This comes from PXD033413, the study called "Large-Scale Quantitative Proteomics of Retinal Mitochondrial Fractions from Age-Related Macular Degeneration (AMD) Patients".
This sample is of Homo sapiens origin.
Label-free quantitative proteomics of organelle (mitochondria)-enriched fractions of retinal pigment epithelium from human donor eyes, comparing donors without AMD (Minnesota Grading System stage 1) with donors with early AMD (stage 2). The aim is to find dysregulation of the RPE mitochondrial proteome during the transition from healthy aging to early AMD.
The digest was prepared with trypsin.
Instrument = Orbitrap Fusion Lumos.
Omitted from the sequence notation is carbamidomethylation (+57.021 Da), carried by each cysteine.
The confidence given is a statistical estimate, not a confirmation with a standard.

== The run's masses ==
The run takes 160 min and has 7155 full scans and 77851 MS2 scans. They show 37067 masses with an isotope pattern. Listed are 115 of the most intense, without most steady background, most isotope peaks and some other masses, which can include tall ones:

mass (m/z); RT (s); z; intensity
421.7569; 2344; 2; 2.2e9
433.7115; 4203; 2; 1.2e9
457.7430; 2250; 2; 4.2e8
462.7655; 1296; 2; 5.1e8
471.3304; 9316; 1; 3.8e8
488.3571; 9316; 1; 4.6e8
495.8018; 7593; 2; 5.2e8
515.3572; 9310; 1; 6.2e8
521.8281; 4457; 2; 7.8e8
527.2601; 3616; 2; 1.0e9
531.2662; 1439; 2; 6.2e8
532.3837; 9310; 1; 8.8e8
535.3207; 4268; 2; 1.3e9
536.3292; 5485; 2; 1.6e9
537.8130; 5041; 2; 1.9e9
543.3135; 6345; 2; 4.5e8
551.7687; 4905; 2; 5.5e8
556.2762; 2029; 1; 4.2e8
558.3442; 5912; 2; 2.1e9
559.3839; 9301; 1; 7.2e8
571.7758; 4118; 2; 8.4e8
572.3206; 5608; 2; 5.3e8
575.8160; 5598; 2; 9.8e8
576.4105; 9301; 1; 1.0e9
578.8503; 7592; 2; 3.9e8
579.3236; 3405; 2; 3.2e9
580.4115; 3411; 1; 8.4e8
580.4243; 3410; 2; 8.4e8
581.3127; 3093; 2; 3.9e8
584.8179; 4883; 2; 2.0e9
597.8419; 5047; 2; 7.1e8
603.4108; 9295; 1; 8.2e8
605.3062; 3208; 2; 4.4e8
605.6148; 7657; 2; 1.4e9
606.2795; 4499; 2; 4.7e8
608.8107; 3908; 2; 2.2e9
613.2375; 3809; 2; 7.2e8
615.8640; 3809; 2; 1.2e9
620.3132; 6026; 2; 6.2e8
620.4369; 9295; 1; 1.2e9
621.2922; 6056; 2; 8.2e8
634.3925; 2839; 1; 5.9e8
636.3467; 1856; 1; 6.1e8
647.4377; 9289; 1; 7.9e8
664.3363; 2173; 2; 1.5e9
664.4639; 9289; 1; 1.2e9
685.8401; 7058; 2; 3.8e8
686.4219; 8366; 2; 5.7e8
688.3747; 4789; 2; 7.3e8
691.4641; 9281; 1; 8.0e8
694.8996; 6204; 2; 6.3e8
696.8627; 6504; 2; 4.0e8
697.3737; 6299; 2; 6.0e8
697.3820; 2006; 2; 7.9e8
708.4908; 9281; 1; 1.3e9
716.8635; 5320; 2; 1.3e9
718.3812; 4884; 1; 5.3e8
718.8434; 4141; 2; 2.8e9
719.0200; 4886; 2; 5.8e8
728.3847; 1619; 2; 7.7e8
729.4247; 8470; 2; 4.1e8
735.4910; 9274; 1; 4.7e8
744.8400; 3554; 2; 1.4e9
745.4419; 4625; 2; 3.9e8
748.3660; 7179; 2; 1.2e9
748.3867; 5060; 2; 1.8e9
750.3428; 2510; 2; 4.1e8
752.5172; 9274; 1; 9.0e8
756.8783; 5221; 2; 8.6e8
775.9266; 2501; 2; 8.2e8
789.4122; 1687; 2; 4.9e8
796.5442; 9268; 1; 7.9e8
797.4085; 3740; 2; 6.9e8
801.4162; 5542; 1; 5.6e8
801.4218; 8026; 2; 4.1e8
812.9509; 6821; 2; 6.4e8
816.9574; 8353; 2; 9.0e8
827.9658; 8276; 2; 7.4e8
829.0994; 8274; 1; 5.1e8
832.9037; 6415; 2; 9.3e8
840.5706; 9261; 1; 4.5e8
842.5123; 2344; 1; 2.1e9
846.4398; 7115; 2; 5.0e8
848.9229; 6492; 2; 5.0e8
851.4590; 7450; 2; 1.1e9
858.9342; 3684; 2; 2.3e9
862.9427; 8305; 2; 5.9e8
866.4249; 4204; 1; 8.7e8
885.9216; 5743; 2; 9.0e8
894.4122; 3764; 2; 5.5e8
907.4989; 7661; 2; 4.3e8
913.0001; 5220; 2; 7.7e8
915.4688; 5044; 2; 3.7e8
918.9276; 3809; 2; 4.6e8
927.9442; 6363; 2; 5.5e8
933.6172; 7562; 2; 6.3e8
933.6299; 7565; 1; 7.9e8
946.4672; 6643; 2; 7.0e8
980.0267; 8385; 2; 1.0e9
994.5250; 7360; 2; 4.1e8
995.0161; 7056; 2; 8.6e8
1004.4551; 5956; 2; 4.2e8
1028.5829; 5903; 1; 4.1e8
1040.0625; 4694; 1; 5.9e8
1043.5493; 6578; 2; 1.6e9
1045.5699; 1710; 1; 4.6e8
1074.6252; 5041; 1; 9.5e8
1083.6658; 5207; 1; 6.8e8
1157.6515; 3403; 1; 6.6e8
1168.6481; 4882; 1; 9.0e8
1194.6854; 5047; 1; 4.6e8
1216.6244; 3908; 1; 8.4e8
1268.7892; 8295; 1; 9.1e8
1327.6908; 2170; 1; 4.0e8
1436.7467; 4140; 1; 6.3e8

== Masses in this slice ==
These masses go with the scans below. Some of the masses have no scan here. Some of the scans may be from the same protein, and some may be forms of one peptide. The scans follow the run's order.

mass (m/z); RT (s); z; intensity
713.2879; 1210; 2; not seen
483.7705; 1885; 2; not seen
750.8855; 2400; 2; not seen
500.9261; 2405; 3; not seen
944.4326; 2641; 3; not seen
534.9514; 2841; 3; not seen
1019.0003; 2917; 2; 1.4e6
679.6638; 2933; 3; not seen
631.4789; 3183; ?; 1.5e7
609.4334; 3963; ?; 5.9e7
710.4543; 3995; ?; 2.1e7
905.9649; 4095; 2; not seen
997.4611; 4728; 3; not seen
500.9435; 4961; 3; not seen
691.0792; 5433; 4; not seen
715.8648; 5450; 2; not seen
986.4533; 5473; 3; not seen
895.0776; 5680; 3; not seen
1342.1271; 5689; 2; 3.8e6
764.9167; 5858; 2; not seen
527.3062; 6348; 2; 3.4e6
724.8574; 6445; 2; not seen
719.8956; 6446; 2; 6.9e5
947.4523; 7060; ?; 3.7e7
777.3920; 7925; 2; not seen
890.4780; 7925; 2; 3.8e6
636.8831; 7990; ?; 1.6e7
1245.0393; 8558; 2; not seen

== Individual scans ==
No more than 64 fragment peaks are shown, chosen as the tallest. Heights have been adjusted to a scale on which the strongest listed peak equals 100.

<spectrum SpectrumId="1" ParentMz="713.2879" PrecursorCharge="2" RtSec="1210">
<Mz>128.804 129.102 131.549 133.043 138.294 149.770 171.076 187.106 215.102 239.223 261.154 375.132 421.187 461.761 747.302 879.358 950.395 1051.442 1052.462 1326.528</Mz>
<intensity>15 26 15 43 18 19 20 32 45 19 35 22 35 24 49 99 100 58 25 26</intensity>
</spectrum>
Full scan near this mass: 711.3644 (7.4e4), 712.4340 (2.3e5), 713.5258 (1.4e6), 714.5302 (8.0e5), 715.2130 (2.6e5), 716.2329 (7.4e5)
Interpreted peaks: y2 +NK (261.154), y3 +C (421.187), y7 (879.358), y8 +A (950.395), y9 +T (1051.442), b2 +VD (215.102), b3 +C (375.132), y1-H2O (129.102), y6-H2O (747.302), a2 (187.106), immonium C(cam) (133.043)
First choice: VDCTANTNT(fo)CNK
Assignment confidence: possible, 45%
Next best: VDCTANT(fo)NTCNK [possible, 45%]
The peaks do not settle the modification site.
Protein: Protein disulfide-isomerase A3 (PDIA3, P30101)

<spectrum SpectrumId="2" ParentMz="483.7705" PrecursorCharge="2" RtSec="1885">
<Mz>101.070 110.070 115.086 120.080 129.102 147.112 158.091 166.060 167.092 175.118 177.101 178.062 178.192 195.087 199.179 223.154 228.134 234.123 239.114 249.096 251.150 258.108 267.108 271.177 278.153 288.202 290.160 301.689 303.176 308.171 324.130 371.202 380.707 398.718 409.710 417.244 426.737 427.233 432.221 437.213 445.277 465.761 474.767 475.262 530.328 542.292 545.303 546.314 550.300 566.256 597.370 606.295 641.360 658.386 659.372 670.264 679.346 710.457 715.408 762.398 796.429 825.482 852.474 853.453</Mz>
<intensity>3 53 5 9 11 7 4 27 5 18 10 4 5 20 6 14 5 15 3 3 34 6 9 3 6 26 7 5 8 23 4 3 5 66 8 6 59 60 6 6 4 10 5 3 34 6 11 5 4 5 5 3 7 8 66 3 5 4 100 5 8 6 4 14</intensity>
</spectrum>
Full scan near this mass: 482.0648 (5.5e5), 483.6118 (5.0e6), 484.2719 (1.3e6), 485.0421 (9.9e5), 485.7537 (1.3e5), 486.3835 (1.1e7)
Interpreted peaks: y1 +R (175.118), y2 +L (288.202), y3 +E (417.244), y4 +L (530.328), y5 +E (659.372), y6 +H (796.429), y6++ (398.718), y7 +G (853.453), y7++ (427.233), b3 +LGH (308.171), b4 +E (437.213), b5 +L (550.300), b6 +E (679.346), y1-NH3 (158.091), y2-NH3 (271.177), y5-H2O (641.360), b3-H2O (290.160), precursor-H2O++ (474.767), precursor-NH3++ (475.262), internal GH-CO (167.092), internal GH (195.087), internal HE-CO (239.114), internal HE-H2O (249.096), internal HE (267.108), internal GHE (324.130), immonium H (110.070)
First choice: LGHELELR
Assignment confidence: confident, 99%
Protein: Spectrin beta chain, non-erythrocytic 2 (SPTBN2, O15020)
Likely also present: IHGLLEAGR (2+, m/z 483.28): b2 (251.150), y3 (303.176), y4 (432.221), y5 (545.303), y6 (658.386), y7 (715.408)

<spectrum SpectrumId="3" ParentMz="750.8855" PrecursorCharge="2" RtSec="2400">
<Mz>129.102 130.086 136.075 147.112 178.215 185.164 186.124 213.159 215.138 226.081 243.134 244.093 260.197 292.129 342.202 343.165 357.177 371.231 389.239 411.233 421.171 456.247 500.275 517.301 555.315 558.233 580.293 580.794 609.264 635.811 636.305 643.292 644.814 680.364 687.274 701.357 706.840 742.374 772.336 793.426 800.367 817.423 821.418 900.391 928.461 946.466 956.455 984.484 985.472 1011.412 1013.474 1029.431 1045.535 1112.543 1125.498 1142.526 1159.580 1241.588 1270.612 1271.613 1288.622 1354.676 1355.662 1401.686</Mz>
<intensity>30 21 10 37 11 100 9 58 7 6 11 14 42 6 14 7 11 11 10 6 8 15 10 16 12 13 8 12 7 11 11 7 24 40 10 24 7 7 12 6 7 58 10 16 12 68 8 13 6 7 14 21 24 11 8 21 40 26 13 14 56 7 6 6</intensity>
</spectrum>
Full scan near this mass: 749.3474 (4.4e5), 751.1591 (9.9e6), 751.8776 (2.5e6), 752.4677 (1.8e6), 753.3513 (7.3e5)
Interpreted peaks: y1 +K (147.112), y2 +L (260.197), y3 +E (389.239), y4 +Q (517.301), y5 +Y (680.364), y6 +H (817.423), y7 +E (946.466), y8 +V (1045.535), y9 +N (1159.580), y9++ (580.293), y10 +E (1288.622), y10++ (644.814), y11++ +L (701.357), b2 +VL (213.159), b3 +E (342.202), b4 +N (456.247), b5 +V (555.315), b7 +EH (821.418), b8 +Y (984.484), b9 +Q (1112.543), b10 +E (1241.588), b11 +L (1354.676), y1-H2O (129.102), y1-NH3 (130.086), y3-H2O (371.231), y4-NH3 (500.275), y7-H2O (928.461), y10-H2O (1270.612), y10-H2O++ (635.811), y10-NH3++ (636.305), a2 (185.164), a7 (793.426), precursor-NH3++ (742.374), internal LE-CO (215.138), internal EN-H2O (226.081), internal LE (243.134), internal EN (244.093), internal YQ (292.129), internal ENV (343.165), internal LEN (357.177), internal YQE (421.171), internal EHYQ (558.233), immonium Y (136.075), y10-H2O M+1 (1271.613)
First choice: VLENVEHYQELK
Assignment confidence: confident, 99%
Protein: Alpha-1,3/1,6-mannosyltransferase ALG2 (ALG2, Q9H553)

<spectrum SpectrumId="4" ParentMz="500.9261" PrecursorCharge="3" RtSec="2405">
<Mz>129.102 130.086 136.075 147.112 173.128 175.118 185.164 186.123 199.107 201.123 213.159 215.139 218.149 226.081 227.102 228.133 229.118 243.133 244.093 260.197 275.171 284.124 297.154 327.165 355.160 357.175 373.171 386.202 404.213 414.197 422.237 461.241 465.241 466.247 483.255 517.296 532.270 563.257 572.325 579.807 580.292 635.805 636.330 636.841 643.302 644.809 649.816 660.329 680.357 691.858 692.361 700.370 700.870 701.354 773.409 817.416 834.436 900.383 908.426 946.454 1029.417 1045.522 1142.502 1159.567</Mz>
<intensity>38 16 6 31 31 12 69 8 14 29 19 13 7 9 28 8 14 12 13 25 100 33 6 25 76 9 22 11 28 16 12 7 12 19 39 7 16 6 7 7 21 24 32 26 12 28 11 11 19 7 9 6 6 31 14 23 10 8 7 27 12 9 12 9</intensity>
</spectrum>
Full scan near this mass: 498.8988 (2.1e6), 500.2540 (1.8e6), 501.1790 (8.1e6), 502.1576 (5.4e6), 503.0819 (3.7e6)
Same neutral mass as scan 3, at another charge and at about the same time. The peaks in common include scan 3's y5, y6, y7, y8, y9, y9++, y10++ and y11++.
Interpreted peaks: y1 +K (147.112), y2 +L (260.197), y4 +QE (517.296), y5 +Y (680.357), y6 +H (817.416), y7 +E (946.454), y8 +V (1045.522), y9 +N (1159.567), y9++ (580.292), y10++ +E (644.809), y11++ +L (701.354), b2 +VL (213.159), y1-H2O (129.102), y1-NH3 (130.086), y10-H2O++ (635.805), a2 (185.164), internal LEN (357.175), immonium Y (136.075)
First choice: VLENVEHYQELK
Assignment confidence: confident, 99%
Protein: Alpha-1,3/1,6-mannosyltransferase ALG2 (ALG2, Q9H553)

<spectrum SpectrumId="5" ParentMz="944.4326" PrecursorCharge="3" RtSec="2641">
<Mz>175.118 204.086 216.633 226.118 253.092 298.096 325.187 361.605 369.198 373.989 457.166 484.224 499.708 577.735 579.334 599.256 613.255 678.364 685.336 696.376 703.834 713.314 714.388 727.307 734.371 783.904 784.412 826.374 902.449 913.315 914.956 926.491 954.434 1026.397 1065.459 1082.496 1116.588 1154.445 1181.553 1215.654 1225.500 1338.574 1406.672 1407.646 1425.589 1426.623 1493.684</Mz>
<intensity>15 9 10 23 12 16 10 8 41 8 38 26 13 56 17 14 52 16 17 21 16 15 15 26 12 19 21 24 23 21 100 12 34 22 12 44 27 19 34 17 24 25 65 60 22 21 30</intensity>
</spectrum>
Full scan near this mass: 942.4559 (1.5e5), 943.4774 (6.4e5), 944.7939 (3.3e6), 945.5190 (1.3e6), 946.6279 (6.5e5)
Interpreted peaks: y1 +R (175.118), y3 +GH (369.198), y4 +D (484.224), y5 +D (599.256), y6 +Q (727.307), y7 +V (826.374), y8 +Q (954.434), y9 +Q (1082.496), y10 +V (1181.553), y12 +PQ (1406.672), y12++ (703.834), y13 +S (1493.684), b2 +HC (298.096), b7 (913.315), b7++ (457.166), b8 +I (1026.397), b9++ +Q (577.735), b10 +A (1225.500), b10++ (613.255), b11 +L (1338.574), b12++ +S (713.314), y9-NH3 (1065.459), internal PQ (226.118), internal HD (253.092), internal PQV (325.187)
First choice: HCAYEHDIQALSPQVQQVQDDGHR
Assignment confidence: confident, 99%
Protein: Spectrin beta chain, non-erythrocytic 2 (SPTBN2, O15020)

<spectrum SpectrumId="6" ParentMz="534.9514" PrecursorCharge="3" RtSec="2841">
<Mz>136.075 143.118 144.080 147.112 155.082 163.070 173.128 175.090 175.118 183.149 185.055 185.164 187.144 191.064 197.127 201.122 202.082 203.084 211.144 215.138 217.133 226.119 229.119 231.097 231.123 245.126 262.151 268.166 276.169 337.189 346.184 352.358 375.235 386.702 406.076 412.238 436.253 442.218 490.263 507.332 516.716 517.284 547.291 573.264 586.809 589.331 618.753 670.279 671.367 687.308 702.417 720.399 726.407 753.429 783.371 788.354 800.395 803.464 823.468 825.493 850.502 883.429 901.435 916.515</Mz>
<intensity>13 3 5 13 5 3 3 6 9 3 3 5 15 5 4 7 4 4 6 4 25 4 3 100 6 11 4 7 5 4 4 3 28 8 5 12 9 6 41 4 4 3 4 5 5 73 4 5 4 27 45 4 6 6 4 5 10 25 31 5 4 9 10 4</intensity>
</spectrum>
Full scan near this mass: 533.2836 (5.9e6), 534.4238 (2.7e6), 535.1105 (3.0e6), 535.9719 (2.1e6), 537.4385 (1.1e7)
Interpreted peaks: y1 +R (175.118), y2 +S (262.151), y3 +I (375.235), y4 +D (490.263), y5 +V (589.331), y6 +I (702.417), y7 +T (803.464), b2 +SN (202.082), b5 +NKE (573.264), b6 +N (687.308), b7 +I (800.395), b8 +T (901.435), y2-NH3 (245.126), b2-NH3 (185.055), b6-NH3 (670.279), b7-NH3 (783.371), b8-H2O (883.429), b8-H2O++ (442.218), internal IS-CO (173.128), internal IT-CO (187.144), internal IT-H2O (197.127), internal IS (201.122), internal IT (215.138), internal DI (229.119)
First choice: SNNKENITIVDISR
Assignment confidence: confident, 99%
Protein: Transmembrane protein 126A (TMEM126A, Q9H061)

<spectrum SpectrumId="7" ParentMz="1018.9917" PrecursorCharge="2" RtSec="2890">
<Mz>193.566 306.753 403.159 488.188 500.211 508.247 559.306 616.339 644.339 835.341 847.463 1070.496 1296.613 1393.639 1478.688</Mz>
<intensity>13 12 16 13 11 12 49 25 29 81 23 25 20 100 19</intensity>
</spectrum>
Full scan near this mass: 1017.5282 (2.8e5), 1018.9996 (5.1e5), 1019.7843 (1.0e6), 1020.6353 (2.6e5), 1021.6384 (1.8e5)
Interpreted peaks: y5 (559.306), y10 (1070.496), y13 +PPE (1393.639), b5 (644.339), b13 (1478.688), internal ECLP (500.211)
First choice: KLECLPPEPSPDDPESVK
Assignment confidence: possible, 60%
Protein: FAS-associated factor 2 (FAF2, Q96CS3), if the peptide is right

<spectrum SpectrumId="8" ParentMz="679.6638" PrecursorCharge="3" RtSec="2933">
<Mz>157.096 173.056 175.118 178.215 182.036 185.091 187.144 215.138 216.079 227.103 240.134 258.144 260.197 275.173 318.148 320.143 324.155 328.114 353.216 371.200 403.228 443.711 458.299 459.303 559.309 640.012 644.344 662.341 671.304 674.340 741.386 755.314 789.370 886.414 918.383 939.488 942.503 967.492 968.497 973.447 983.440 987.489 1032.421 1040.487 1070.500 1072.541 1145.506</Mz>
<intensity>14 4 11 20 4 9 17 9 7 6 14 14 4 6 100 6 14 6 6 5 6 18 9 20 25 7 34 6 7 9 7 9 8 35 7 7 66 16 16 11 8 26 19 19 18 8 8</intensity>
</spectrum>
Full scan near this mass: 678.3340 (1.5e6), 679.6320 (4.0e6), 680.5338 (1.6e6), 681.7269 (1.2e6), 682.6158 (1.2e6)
Interpreted peaks: y5 (559.309), y6 +D (674.340), y8 +PD (886.414), y8++ (443.711), y9 +S (973.447), y10 +P (1070.500), b5 (644.344), b6++ +P (371.200), b8 +PE (967.492), b3-H2O (353.216), internal PPE (324.155), internal PDD (328.114), b8 M+1 (968.497)
First choice: KLECLPPEPSPDDPESVK
Assignment confidence: probable, 90%
Protein: FAS-associated factor 2 (FAF2, Q96CS3)

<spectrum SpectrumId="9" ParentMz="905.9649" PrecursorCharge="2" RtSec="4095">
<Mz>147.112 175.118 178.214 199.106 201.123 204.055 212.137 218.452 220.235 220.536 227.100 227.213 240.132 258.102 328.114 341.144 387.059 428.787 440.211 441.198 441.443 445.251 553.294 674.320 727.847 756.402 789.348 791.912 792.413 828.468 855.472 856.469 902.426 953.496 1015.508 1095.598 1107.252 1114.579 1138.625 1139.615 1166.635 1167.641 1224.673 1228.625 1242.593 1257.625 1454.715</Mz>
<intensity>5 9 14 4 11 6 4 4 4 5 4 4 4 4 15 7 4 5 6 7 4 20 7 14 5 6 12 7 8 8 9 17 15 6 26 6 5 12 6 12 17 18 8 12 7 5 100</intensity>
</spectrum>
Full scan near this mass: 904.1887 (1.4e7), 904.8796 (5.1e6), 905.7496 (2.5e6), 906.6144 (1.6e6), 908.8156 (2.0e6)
Interpreted peaks: y1 +R (175.118), y4 +GNV (445.251), y6 +ND (674.320), y7 +D (789.348), y8 +L (902.426), y9 +L (1015.508), y10 +V (1114.579), y11 +N (1228.625), y13 +PE (1454.715), y14++ +K (791.912), a2 (201.123), internal PE-CO (199.106), internal PE (227.100), internal PEN (341.144), internal PENV (440.211), internal PENVL (553.294), y14++ M+1 (792.413)
First choice: DLKPENVLLDNDGNVR
Assignment confidence: confident, 99%
Protein: Rhodopsin kinase GRK1 (GRK1, Q15835)

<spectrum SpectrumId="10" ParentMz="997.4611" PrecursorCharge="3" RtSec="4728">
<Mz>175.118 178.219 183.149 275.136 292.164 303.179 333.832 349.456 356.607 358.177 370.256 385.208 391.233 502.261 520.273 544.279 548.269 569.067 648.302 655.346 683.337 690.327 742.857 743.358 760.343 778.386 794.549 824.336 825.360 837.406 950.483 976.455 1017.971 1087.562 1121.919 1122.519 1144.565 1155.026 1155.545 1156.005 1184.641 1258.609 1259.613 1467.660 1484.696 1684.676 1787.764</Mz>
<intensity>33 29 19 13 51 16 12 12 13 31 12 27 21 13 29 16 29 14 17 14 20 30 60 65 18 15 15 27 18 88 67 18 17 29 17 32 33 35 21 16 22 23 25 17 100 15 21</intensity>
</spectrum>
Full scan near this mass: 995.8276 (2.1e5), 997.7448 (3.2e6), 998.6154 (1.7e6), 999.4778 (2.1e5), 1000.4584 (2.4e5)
Interpreted peaks: y1 +R (175.118), y2 +Q (303.179), y5 +NCI (690.327), y6 +F (837.406), y7 +I (950.483), y8 +H (1087.562), y8++ (544.279), y9 +G (1144.565), y10 +N (1258.609), y12 +PE (1484.696), y12++ (742.857), b2 +YK (292.164), b3 +V (391.233), b4 +E (520.273), b5 +Y (683.337), y12-NH3 (1467.660), b2-NH3 (275.136), b4-H2O (502.261), a5 (655.346), internal PIM(ox) (358.177), y12++ M+1 (743.358), y10 M+1 (1259.613)
First choice: YKVEYPIM(ox)YSTDPENGHIFNCIQR
Assignment confidence: confident, 99%
Protein: Glutathione S-transferase 3, mitochondrial (MGST3, O14880)

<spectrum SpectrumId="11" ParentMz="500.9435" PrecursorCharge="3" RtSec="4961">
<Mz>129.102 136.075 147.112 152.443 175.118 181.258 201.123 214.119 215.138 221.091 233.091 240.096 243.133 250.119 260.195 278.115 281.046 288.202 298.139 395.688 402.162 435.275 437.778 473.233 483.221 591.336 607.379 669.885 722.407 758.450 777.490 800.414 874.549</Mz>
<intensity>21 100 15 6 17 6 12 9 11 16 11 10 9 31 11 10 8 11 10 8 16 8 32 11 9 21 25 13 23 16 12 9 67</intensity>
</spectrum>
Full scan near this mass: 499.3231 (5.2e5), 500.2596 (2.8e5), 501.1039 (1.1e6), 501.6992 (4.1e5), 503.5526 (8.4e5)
Interpreted peaks: y1 +R (175.118), y3 +IF (435.275), y6 +TLK (777.490), y7 +P (874.549), y7++ (437.778), y10++ +SGY (591.336), b2 +YG (221.091), internal TL (215.138), immonium Y (136.075)
First choice: YGVSGYPTLKIFR
Assignment confidence: confident, 99%
Protein: Protein disulfide-isomerase A3 (PDIA3, P30101)

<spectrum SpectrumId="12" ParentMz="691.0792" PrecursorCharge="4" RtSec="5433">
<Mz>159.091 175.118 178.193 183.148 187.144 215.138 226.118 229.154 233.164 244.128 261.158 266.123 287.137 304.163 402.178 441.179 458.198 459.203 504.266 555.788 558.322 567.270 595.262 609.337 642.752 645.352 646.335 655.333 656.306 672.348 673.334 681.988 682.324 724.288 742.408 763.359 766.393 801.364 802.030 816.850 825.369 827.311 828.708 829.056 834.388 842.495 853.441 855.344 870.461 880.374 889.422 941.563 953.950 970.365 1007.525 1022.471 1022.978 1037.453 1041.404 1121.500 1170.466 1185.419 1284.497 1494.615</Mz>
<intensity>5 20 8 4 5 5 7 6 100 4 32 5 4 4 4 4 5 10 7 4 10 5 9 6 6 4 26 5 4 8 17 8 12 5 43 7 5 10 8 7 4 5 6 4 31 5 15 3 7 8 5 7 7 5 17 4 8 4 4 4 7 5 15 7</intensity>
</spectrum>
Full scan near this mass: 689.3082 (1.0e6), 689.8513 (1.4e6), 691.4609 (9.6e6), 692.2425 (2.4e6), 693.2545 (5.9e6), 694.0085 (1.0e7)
Interpreted peaks: y5 (558.322), y6 +S (645.352), y7 +P (742.408), y8 +Q (870.461), y9 +H (1007.525), y9++ (504.266), y11++ +PL (609.337), y14++ +AEN (766.393), y16++ +MD (889.422), y17++ +E (953.950), y18++ +H (1022.471), y18+++ (681.988), y21+++ +DGW (801.364), b2 +FI (261.158), b22+++ (834.388), y2-NH3 (244.128), y8-NH3 (853.441), a2 (233.164), internal QP (226.118), internal HQ (266.123), internal VDGW (458.198), immonium W (159.091), y18+++ M+1 (682.324), y18++ M+1 (1022.978)
First choice: FIVDGWHEMDAENPLHQPSPSLNK
Assignment confidence: confident, 99%
Protein: Hydroxyacyl-coenzyme A dehydrogenase, mitochondrial (HADH, Q16836)

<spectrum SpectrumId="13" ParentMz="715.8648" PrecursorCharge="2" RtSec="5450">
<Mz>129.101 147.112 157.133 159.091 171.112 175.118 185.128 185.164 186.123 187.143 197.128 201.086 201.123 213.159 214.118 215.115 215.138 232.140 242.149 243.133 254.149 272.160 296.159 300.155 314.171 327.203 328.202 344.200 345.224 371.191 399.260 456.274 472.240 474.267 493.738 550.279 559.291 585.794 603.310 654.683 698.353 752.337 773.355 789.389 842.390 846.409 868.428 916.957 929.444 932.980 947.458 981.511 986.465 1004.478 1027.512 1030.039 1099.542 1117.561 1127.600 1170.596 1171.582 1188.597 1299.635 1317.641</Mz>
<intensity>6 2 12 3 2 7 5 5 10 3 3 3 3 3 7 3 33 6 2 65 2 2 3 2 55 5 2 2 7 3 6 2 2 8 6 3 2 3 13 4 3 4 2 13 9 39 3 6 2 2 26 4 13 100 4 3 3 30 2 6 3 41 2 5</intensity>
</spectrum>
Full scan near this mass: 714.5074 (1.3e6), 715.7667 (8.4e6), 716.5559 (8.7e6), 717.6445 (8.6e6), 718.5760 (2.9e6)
Interpreted peaks: y1 +R (175.118), y2 +G (232.140), y3 +L (345.224), y4 +E (474.267), y5 +E (603.310), y6 +W (789.389), y7 +G (846.409), y8 +T (947.458), y9 +G (1004.478), y10 +L (1117.561), y11 +A (1188.597), y12 +E (1317.641), b2 +LE (243.133), b3 +A (314.171), y2-NH3 (215.115), y8-H2O (929.444), y9-H2O (986.465), y9-H2O++ (493.738), y10-H2O (1099.542), y10-H2O++ (550.279), y11-H2O (1170.596), y11-NH3 (1171.582), y11-H2O++ (585.794), y12-H2O (1299.635), b3-H2O (296.159), a2 (215.138), internal AL-CO (157.133), internal LG (171.112), internal AL (185.128), internal EA (201.086), internal ALG (242.149), internal LGT-H2O (254.149), internal LGT (272.160), internal ELG (300.155), internal EALG (371.191), immonium W (159.091)
First choice: LEALGTGWEELGR
Assignment confidence: confident, 99%
Protein: Spectrin beta chain, non-erythrocytic 2 (SPTBN2, O15020)

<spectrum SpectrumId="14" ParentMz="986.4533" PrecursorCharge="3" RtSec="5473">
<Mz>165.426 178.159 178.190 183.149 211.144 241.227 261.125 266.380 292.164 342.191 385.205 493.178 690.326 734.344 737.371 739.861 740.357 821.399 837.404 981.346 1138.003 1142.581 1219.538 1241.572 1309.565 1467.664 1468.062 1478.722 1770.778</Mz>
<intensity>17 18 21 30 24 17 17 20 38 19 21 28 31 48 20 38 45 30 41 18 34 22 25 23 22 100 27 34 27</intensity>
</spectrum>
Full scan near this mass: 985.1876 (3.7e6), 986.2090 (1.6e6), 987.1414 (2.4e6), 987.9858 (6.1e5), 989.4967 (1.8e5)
Interpreted peaks: y5 (690.326), y6 +F (837.404), y10 (1241.572), y12 +PE (1467.664), y12++ (734.344), y15 +STD (1770.778), y19++ (1138.003), y20++ +Y (1219.538), b2 +YK (292.164), internal PI-CO (183.149), internal PI (211.144)
First choice: YKVEYPIMYSTDPEN(-nh3)GHIFNCIQR
Assignment confidence: unlikely, 35%
Protein: Glutathione S-transferase 3, mitochondrial (MGST3, O14880), if the peptide is right

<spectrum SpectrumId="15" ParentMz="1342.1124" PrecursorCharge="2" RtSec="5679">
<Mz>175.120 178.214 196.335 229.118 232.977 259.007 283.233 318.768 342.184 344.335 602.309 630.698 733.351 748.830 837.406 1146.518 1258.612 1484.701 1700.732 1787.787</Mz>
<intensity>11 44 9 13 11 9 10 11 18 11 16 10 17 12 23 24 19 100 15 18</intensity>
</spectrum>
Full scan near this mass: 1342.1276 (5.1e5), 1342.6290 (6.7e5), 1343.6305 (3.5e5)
Relative to scan 10, this peptide measures about 307.15 Da lighter. Shared peaks include scan 10's y1, y6, y10 and y12.
Interpreted peaks: y1 +R (175.120), y6 (837.406), y10 (1258.612), y12 +PE (1484.701), y15 +STD (1787.787), y19++ (1146.518), b2 +VE (229.118), b5 +YPI (602.309), b6 +M (733.351), internal PIM (342.184)
First choice: VEYPIMYSTDPENGHIFNCIQR
Assignment confidence: probable, 90%
Protein: Glutathione S-transferase 3, mitochondrial (MGST3, O14880)

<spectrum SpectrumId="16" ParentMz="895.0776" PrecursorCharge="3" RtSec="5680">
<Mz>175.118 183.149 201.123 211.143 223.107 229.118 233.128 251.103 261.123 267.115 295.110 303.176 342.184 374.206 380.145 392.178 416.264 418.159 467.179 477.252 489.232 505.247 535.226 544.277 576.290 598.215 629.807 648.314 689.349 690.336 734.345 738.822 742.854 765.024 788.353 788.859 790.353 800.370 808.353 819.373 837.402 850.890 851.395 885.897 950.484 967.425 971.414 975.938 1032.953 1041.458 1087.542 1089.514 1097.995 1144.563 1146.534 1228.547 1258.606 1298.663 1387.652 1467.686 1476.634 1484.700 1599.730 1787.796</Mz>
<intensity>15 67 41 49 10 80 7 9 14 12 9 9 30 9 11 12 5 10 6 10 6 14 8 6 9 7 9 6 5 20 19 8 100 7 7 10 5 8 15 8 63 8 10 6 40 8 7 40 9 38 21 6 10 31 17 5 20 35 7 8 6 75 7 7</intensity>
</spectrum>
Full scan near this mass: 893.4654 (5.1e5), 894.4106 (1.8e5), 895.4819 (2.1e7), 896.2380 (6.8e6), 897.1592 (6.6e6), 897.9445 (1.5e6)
Same neutral mass as scan 15, at another charge and at about the same time. The peaks in common include that scan's b2, y1, y6, y10, y12, y15 and y19++.
Interpreted peaks: y1 +R (175.118), y2 +Q (303.176), y3 +I (416.264), y4 +C (576.290), y5 +N (690.336), y6 +F (837.402), y7 +I (950.484), y8 +H (1087.542), y8++ (544.277), y9 +G (1144.563), y10 +N (1258.606), y10++ (629.807), y11 +E (1387.652), y12 +P (1484.700), y12++ (742.854), y13 +D (1599.730), y13++ (800.370), y14++ +T (850.890), y15 +S (1787.796), y16++ +Y (975.938), y17++ +M (1041.458), y18++ +I (1097.995), y19++ +P (1146.534), b2 +VE (229.118), b3 +Y (392.178), b4 +P (489.232), y12-NH3 (1467.686), y12-NH3++ (734.345), y15-NH3++ (885.897), y16-NH3++ (967.425), y17-NH3++ (1032.953), a2 (201.123), internal PI-CO (183.149), internal PI (211.143), internal YS-CO (223.107), internal YP-CO (233.128), internal YS (251.103), internal YP (261.123), internal MY-CO (267.115), internal MY (295.110), internal PIM (342.184), internal YPI (374.206), internal YSTD (467.179), internal YPIM (505.247), internal PENGH (535.226), y14++ M+1 (851.395)
First choice: VEYPIMYSTDPENGHIFNCIQR
Assignment confidence: confident, 99%
Protein: Glutathione S-transferase 3, mitochondrial (MGST3, O14880)

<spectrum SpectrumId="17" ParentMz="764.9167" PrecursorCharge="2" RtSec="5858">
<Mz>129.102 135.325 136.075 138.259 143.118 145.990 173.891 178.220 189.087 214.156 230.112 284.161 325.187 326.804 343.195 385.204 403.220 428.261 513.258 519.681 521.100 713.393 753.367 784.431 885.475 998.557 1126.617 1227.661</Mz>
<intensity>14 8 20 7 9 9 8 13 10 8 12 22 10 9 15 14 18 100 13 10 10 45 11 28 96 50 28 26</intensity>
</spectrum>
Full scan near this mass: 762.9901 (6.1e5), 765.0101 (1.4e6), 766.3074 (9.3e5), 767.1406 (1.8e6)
Interpreted peaks: y10 (1126.617), y11 +T (1227.661), b2 +ST (189.087), b4 +LT (403.220), b8 (885.475), y1-H2O (129.102), b3-H2O (284.161), b4-H2O (385.204)
First choice: STLTPTQRESIPAK
Assignment confidence: probable, 90%
Protein: Nuclear receptor corepressor 1 (NCOR1, O75376)

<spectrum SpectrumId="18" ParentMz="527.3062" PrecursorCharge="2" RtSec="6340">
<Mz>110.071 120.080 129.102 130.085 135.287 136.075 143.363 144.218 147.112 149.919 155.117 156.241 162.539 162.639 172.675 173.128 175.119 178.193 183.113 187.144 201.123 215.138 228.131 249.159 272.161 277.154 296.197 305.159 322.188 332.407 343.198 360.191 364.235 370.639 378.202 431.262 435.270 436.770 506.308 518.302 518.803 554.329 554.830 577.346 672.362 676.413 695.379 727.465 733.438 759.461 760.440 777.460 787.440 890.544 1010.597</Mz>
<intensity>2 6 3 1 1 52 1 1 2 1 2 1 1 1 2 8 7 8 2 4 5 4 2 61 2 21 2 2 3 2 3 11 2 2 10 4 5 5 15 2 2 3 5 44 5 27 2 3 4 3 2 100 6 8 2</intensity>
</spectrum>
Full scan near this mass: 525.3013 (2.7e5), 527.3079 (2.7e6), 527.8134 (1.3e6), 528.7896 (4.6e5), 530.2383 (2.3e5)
Interpreted peaks: y1 +R (175.119), y2 +F (322.188), y3 +I (435.270), y4 +A (506.308), y5 +A (577.346), y6 +V (676.413), y7 +T (777.460), y8 +L (890.544), b2 +YL (277.154), b3 +T (378.202), y2-NH3 (305.159), y7-NH3 (760.440), y8-H2O++ (436.770), b3-H2O (360.191), a2 (249.159), precursor-H2O++ (518.302), internal TV-CO (173.128), internal TV-H2O (183.113), internal LT-CO (187.144), internal TV (201.123), internal LT (215.138), internal TVA (272.161), internal TVAA (343.198), immonium F (120.080), immonium Y (136.075), precursor-H2O++ M+1 (518.803)
First choice: YLTVAAIFR
Assignment confidence: confident, 99%
Protein: Tubulin beta-2A chain (TUBB2A, Q13885) (or a close relative)

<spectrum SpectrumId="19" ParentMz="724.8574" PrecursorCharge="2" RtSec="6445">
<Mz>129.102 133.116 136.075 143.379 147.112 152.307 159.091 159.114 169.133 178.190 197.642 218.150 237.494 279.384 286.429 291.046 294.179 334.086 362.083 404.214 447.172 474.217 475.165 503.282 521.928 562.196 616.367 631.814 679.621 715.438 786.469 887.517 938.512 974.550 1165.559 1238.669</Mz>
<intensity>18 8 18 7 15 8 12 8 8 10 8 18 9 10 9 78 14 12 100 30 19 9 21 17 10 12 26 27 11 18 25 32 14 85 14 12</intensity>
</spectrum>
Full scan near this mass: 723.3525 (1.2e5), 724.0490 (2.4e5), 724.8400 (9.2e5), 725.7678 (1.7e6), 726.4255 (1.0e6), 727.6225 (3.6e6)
Interpreted peaks: none made
First choice: not identified

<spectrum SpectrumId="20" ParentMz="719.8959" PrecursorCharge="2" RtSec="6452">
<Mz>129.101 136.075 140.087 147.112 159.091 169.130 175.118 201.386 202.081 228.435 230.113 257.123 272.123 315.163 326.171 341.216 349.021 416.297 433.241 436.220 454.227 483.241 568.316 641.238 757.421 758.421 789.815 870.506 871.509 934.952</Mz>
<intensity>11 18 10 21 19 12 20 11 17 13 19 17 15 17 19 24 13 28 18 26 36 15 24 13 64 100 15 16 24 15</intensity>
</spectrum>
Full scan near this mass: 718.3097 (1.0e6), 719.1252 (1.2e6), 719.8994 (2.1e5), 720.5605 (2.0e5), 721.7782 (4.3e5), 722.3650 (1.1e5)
Interpreted peaks: none made
First choice: no confident match

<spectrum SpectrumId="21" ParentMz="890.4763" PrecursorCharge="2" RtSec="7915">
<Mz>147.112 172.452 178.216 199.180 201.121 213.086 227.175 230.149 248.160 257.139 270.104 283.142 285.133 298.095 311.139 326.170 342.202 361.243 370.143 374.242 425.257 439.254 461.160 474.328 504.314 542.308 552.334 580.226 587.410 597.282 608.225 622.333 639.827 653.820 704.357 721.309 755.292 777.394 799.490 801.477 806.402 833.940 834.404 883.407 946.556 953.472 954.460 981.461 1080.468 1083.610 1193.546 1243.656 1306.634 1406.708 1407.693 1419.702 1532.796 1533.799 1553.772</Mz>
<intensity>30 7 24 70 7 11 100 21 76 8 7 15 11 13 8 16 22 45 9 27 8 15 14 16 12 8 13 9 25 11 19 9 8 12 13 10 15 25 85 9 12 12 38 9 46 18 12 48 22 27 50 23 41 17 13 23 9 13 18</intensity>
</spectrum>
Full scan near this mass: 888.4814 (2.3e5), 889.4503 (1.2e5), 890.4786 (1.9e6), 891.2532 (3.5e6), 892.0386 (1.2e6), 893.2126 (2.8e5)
Interpreted peaks: y1 +K (147.112), y2 +T (248.160), y3 +L (361.243), y4 +L (474.328), y5 +L (587.410), y7 +PD (799.490), y8 +F (946.556), y9 +H (1083.610), y9++ (542.308), y10 +C (1243.656), y10++ (622.333), y11 +Y (1406.708), y12 +F (1553.772), y12++ (777.394), y13++ +L (833.940), b2 +IL (227.175), b3 +F (374.242), b6 +YCH (834.404), b7 +F (981.461), b9 +PD (1193.546), b9++ (597.282), b10 +L (1306.634), b10++ (653.820), b11 +L (1419.702), b12 +L (1532.796), y2-H2O (230.149), a2 (199.180), a6 (806.402), a7 (953.472), internal PD (213.086), internal HF-CO (257.139), internal FY-CO (283.142), internal HF (285.133), internal CH (298.095), internal FY (311.139), internal PDL (326.170), internal DLL (342.202), internal PDLL (439.254), internal YCH (461.160), internal PDLLL (552.334), internal FYCH (608.225), b12 M+1 (1533.799)
First choice: ILFYCHFPDLLLTK
Assignment confidence: confident, 99%
Protein: Alpha-1,3/1,6-mannosyltransferase ALG2 (ALG2, Q9H553)

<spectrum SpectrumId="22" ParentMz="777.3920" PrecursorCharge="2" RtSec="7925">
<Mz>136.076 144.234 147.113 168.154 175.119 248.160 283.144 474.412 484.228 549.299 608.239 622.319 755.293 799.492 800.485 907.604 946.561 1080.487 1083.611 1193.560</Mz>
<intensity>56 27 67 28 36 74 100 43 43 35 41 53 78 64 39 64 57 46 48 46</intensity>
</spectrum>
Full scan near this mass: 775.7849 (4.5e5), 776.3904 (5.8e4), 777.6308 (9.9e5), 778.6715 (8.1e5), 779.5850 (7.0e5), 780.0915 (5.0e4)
Relative to scan 21, this peptide measures about 226.17 Da lighter. The peaks in common include that scan's y1, y2, y7, y8, y9 and y10++. Shifted by that mass: that scan's b6 to 608.239 (b4 here), b7 to 755.293 (b5 here), b11 to 1193.560 (b9 here).
Interpreted peaks: y1 +K (147.113), y2 +T (248.160), y7 (799.492), y8 +F (946.561), y9 +H (1083.611), y10++ +C (622.319), b4 (608.239), b5 +F (755.293), b9 (1193.560), a2 (283.144), immonium Y (136.076)
First choice: FYCHFPDLLLTK
Assignment confidence: confident, 99%
Protein: Alpha-1,3/1,6-mannosyltransferase ALG2 (ALG2, Q9H553)

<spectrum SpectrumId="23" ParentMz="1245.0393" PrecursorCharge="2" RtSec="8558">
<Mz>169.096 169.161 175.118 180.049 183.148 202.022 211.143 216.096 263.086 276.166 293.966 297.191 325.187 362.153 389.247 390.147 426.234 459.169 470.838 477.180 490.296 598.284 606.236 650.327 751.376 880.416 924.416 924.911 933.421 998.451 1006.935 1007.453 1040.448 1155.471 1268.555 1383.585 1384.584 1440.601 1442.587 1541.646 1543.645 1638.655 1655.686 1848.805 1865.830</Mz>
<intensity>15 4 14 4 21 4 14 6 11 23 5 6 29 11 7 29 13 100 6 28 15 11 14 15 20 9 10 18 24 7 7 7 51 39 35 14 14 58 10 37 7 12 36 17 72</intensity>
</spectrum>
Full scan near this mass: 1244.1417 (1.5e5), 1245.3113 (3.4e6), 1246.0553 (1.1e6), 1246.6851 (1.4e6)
Interpreted peaks: none made
First choice: no reliable match

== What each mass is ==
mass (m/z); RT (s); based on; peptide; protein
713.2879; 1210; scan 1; VDCTANTNT(fo)CNK (site uncertain); PDIA3
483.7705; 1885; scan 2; LGHELELR; SPTBN2
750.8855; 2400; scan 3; VLENVEHYQELK; ALG2
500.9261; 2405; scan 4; VLENVEHYQELK; ALG2
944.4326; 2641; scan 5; HCAYEHDIQALSPQVQQVQDDGHR; SPTBN2
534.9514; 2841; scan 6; SNNKENITIVDISR; TMEM126A
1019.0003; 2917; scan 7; KLECLPPEPSPDDPESVK (uncertain); FAF2, if the peptide is right
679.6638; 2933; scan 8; KLECLPPEPSPDDPESVK; FAF2
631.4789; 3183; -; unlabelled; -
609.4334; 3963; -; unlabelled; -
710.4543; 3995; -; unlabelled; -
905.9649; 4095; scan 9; DLKPENVLLDNDGNVR; GRK1
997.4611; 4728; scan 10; YKVEYPIM(ox)YSTDPENGHIFNCIQR; MGST3
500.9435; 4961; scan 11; YGVSGYPTLKIFR; PDIA3
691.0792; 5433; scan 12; FIVDGWHEMDAENPLHQPSPSLNK; HADH
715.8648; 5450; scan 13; LEALGTGWEELGR; SPTBN2
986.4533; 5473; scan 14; YKVEYPIMYSTDPEN(-nh3)GHIFNCIQR (only a guess); MGST3, if the peptide is right
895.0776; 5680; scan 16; VEYPIMYSTDPENGHIFNCIQR; MGST3
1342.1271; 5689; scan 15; VEYPIMYSTDPENGHIFNCIQR; MGST3
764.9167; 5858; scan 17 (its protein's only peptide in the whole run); STLTPTQRESIPAK; NCOR1 (rests on one peptide)
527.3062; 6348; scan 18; YLTVAAIFR; TUBB2A (or a close relative)
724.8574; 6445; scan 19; unlabelled; -
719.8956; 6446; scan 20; unlabelled; -
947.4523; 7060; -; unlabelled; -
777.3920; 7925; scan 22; FYCHFPDLLLTK; ALG2
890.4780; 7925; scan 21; ILFYCHFPDLLLTK; ALG2
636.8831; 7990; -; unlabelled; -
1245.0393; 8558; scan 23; unlabelled; -

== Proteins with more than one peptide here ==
- Scans 1 and 11: 2 peptides of Protein disulfide-isomerase A3 (PDIA3, P30101). These scans cover residues 83-107 of its 505 residues.
- Scans 2, 5 and 13: 3 peptides of Spectrin beta chain, non-erythrocytic 2 (SPTBN2, O15020). These scans cover residues 1147-1159, 1573-1580 and 1842-1865 of its 2390 residues.
- Scans 3, 4, 21 and 22: 3 peptides of Alpha-1,3/1,6-mannosyltransferase ALG2 (ALG2, Q9H553). These scans cover residues 133-146 and 274-285 of its 416 residues.
- Scans 10, 15 and 16: 2 peptides of Glutathione S-transferase 3, mitochondrial (MGST3, O14880). These scans cover residues 36-59 of its 152 residues. Scan 14 may belong here too.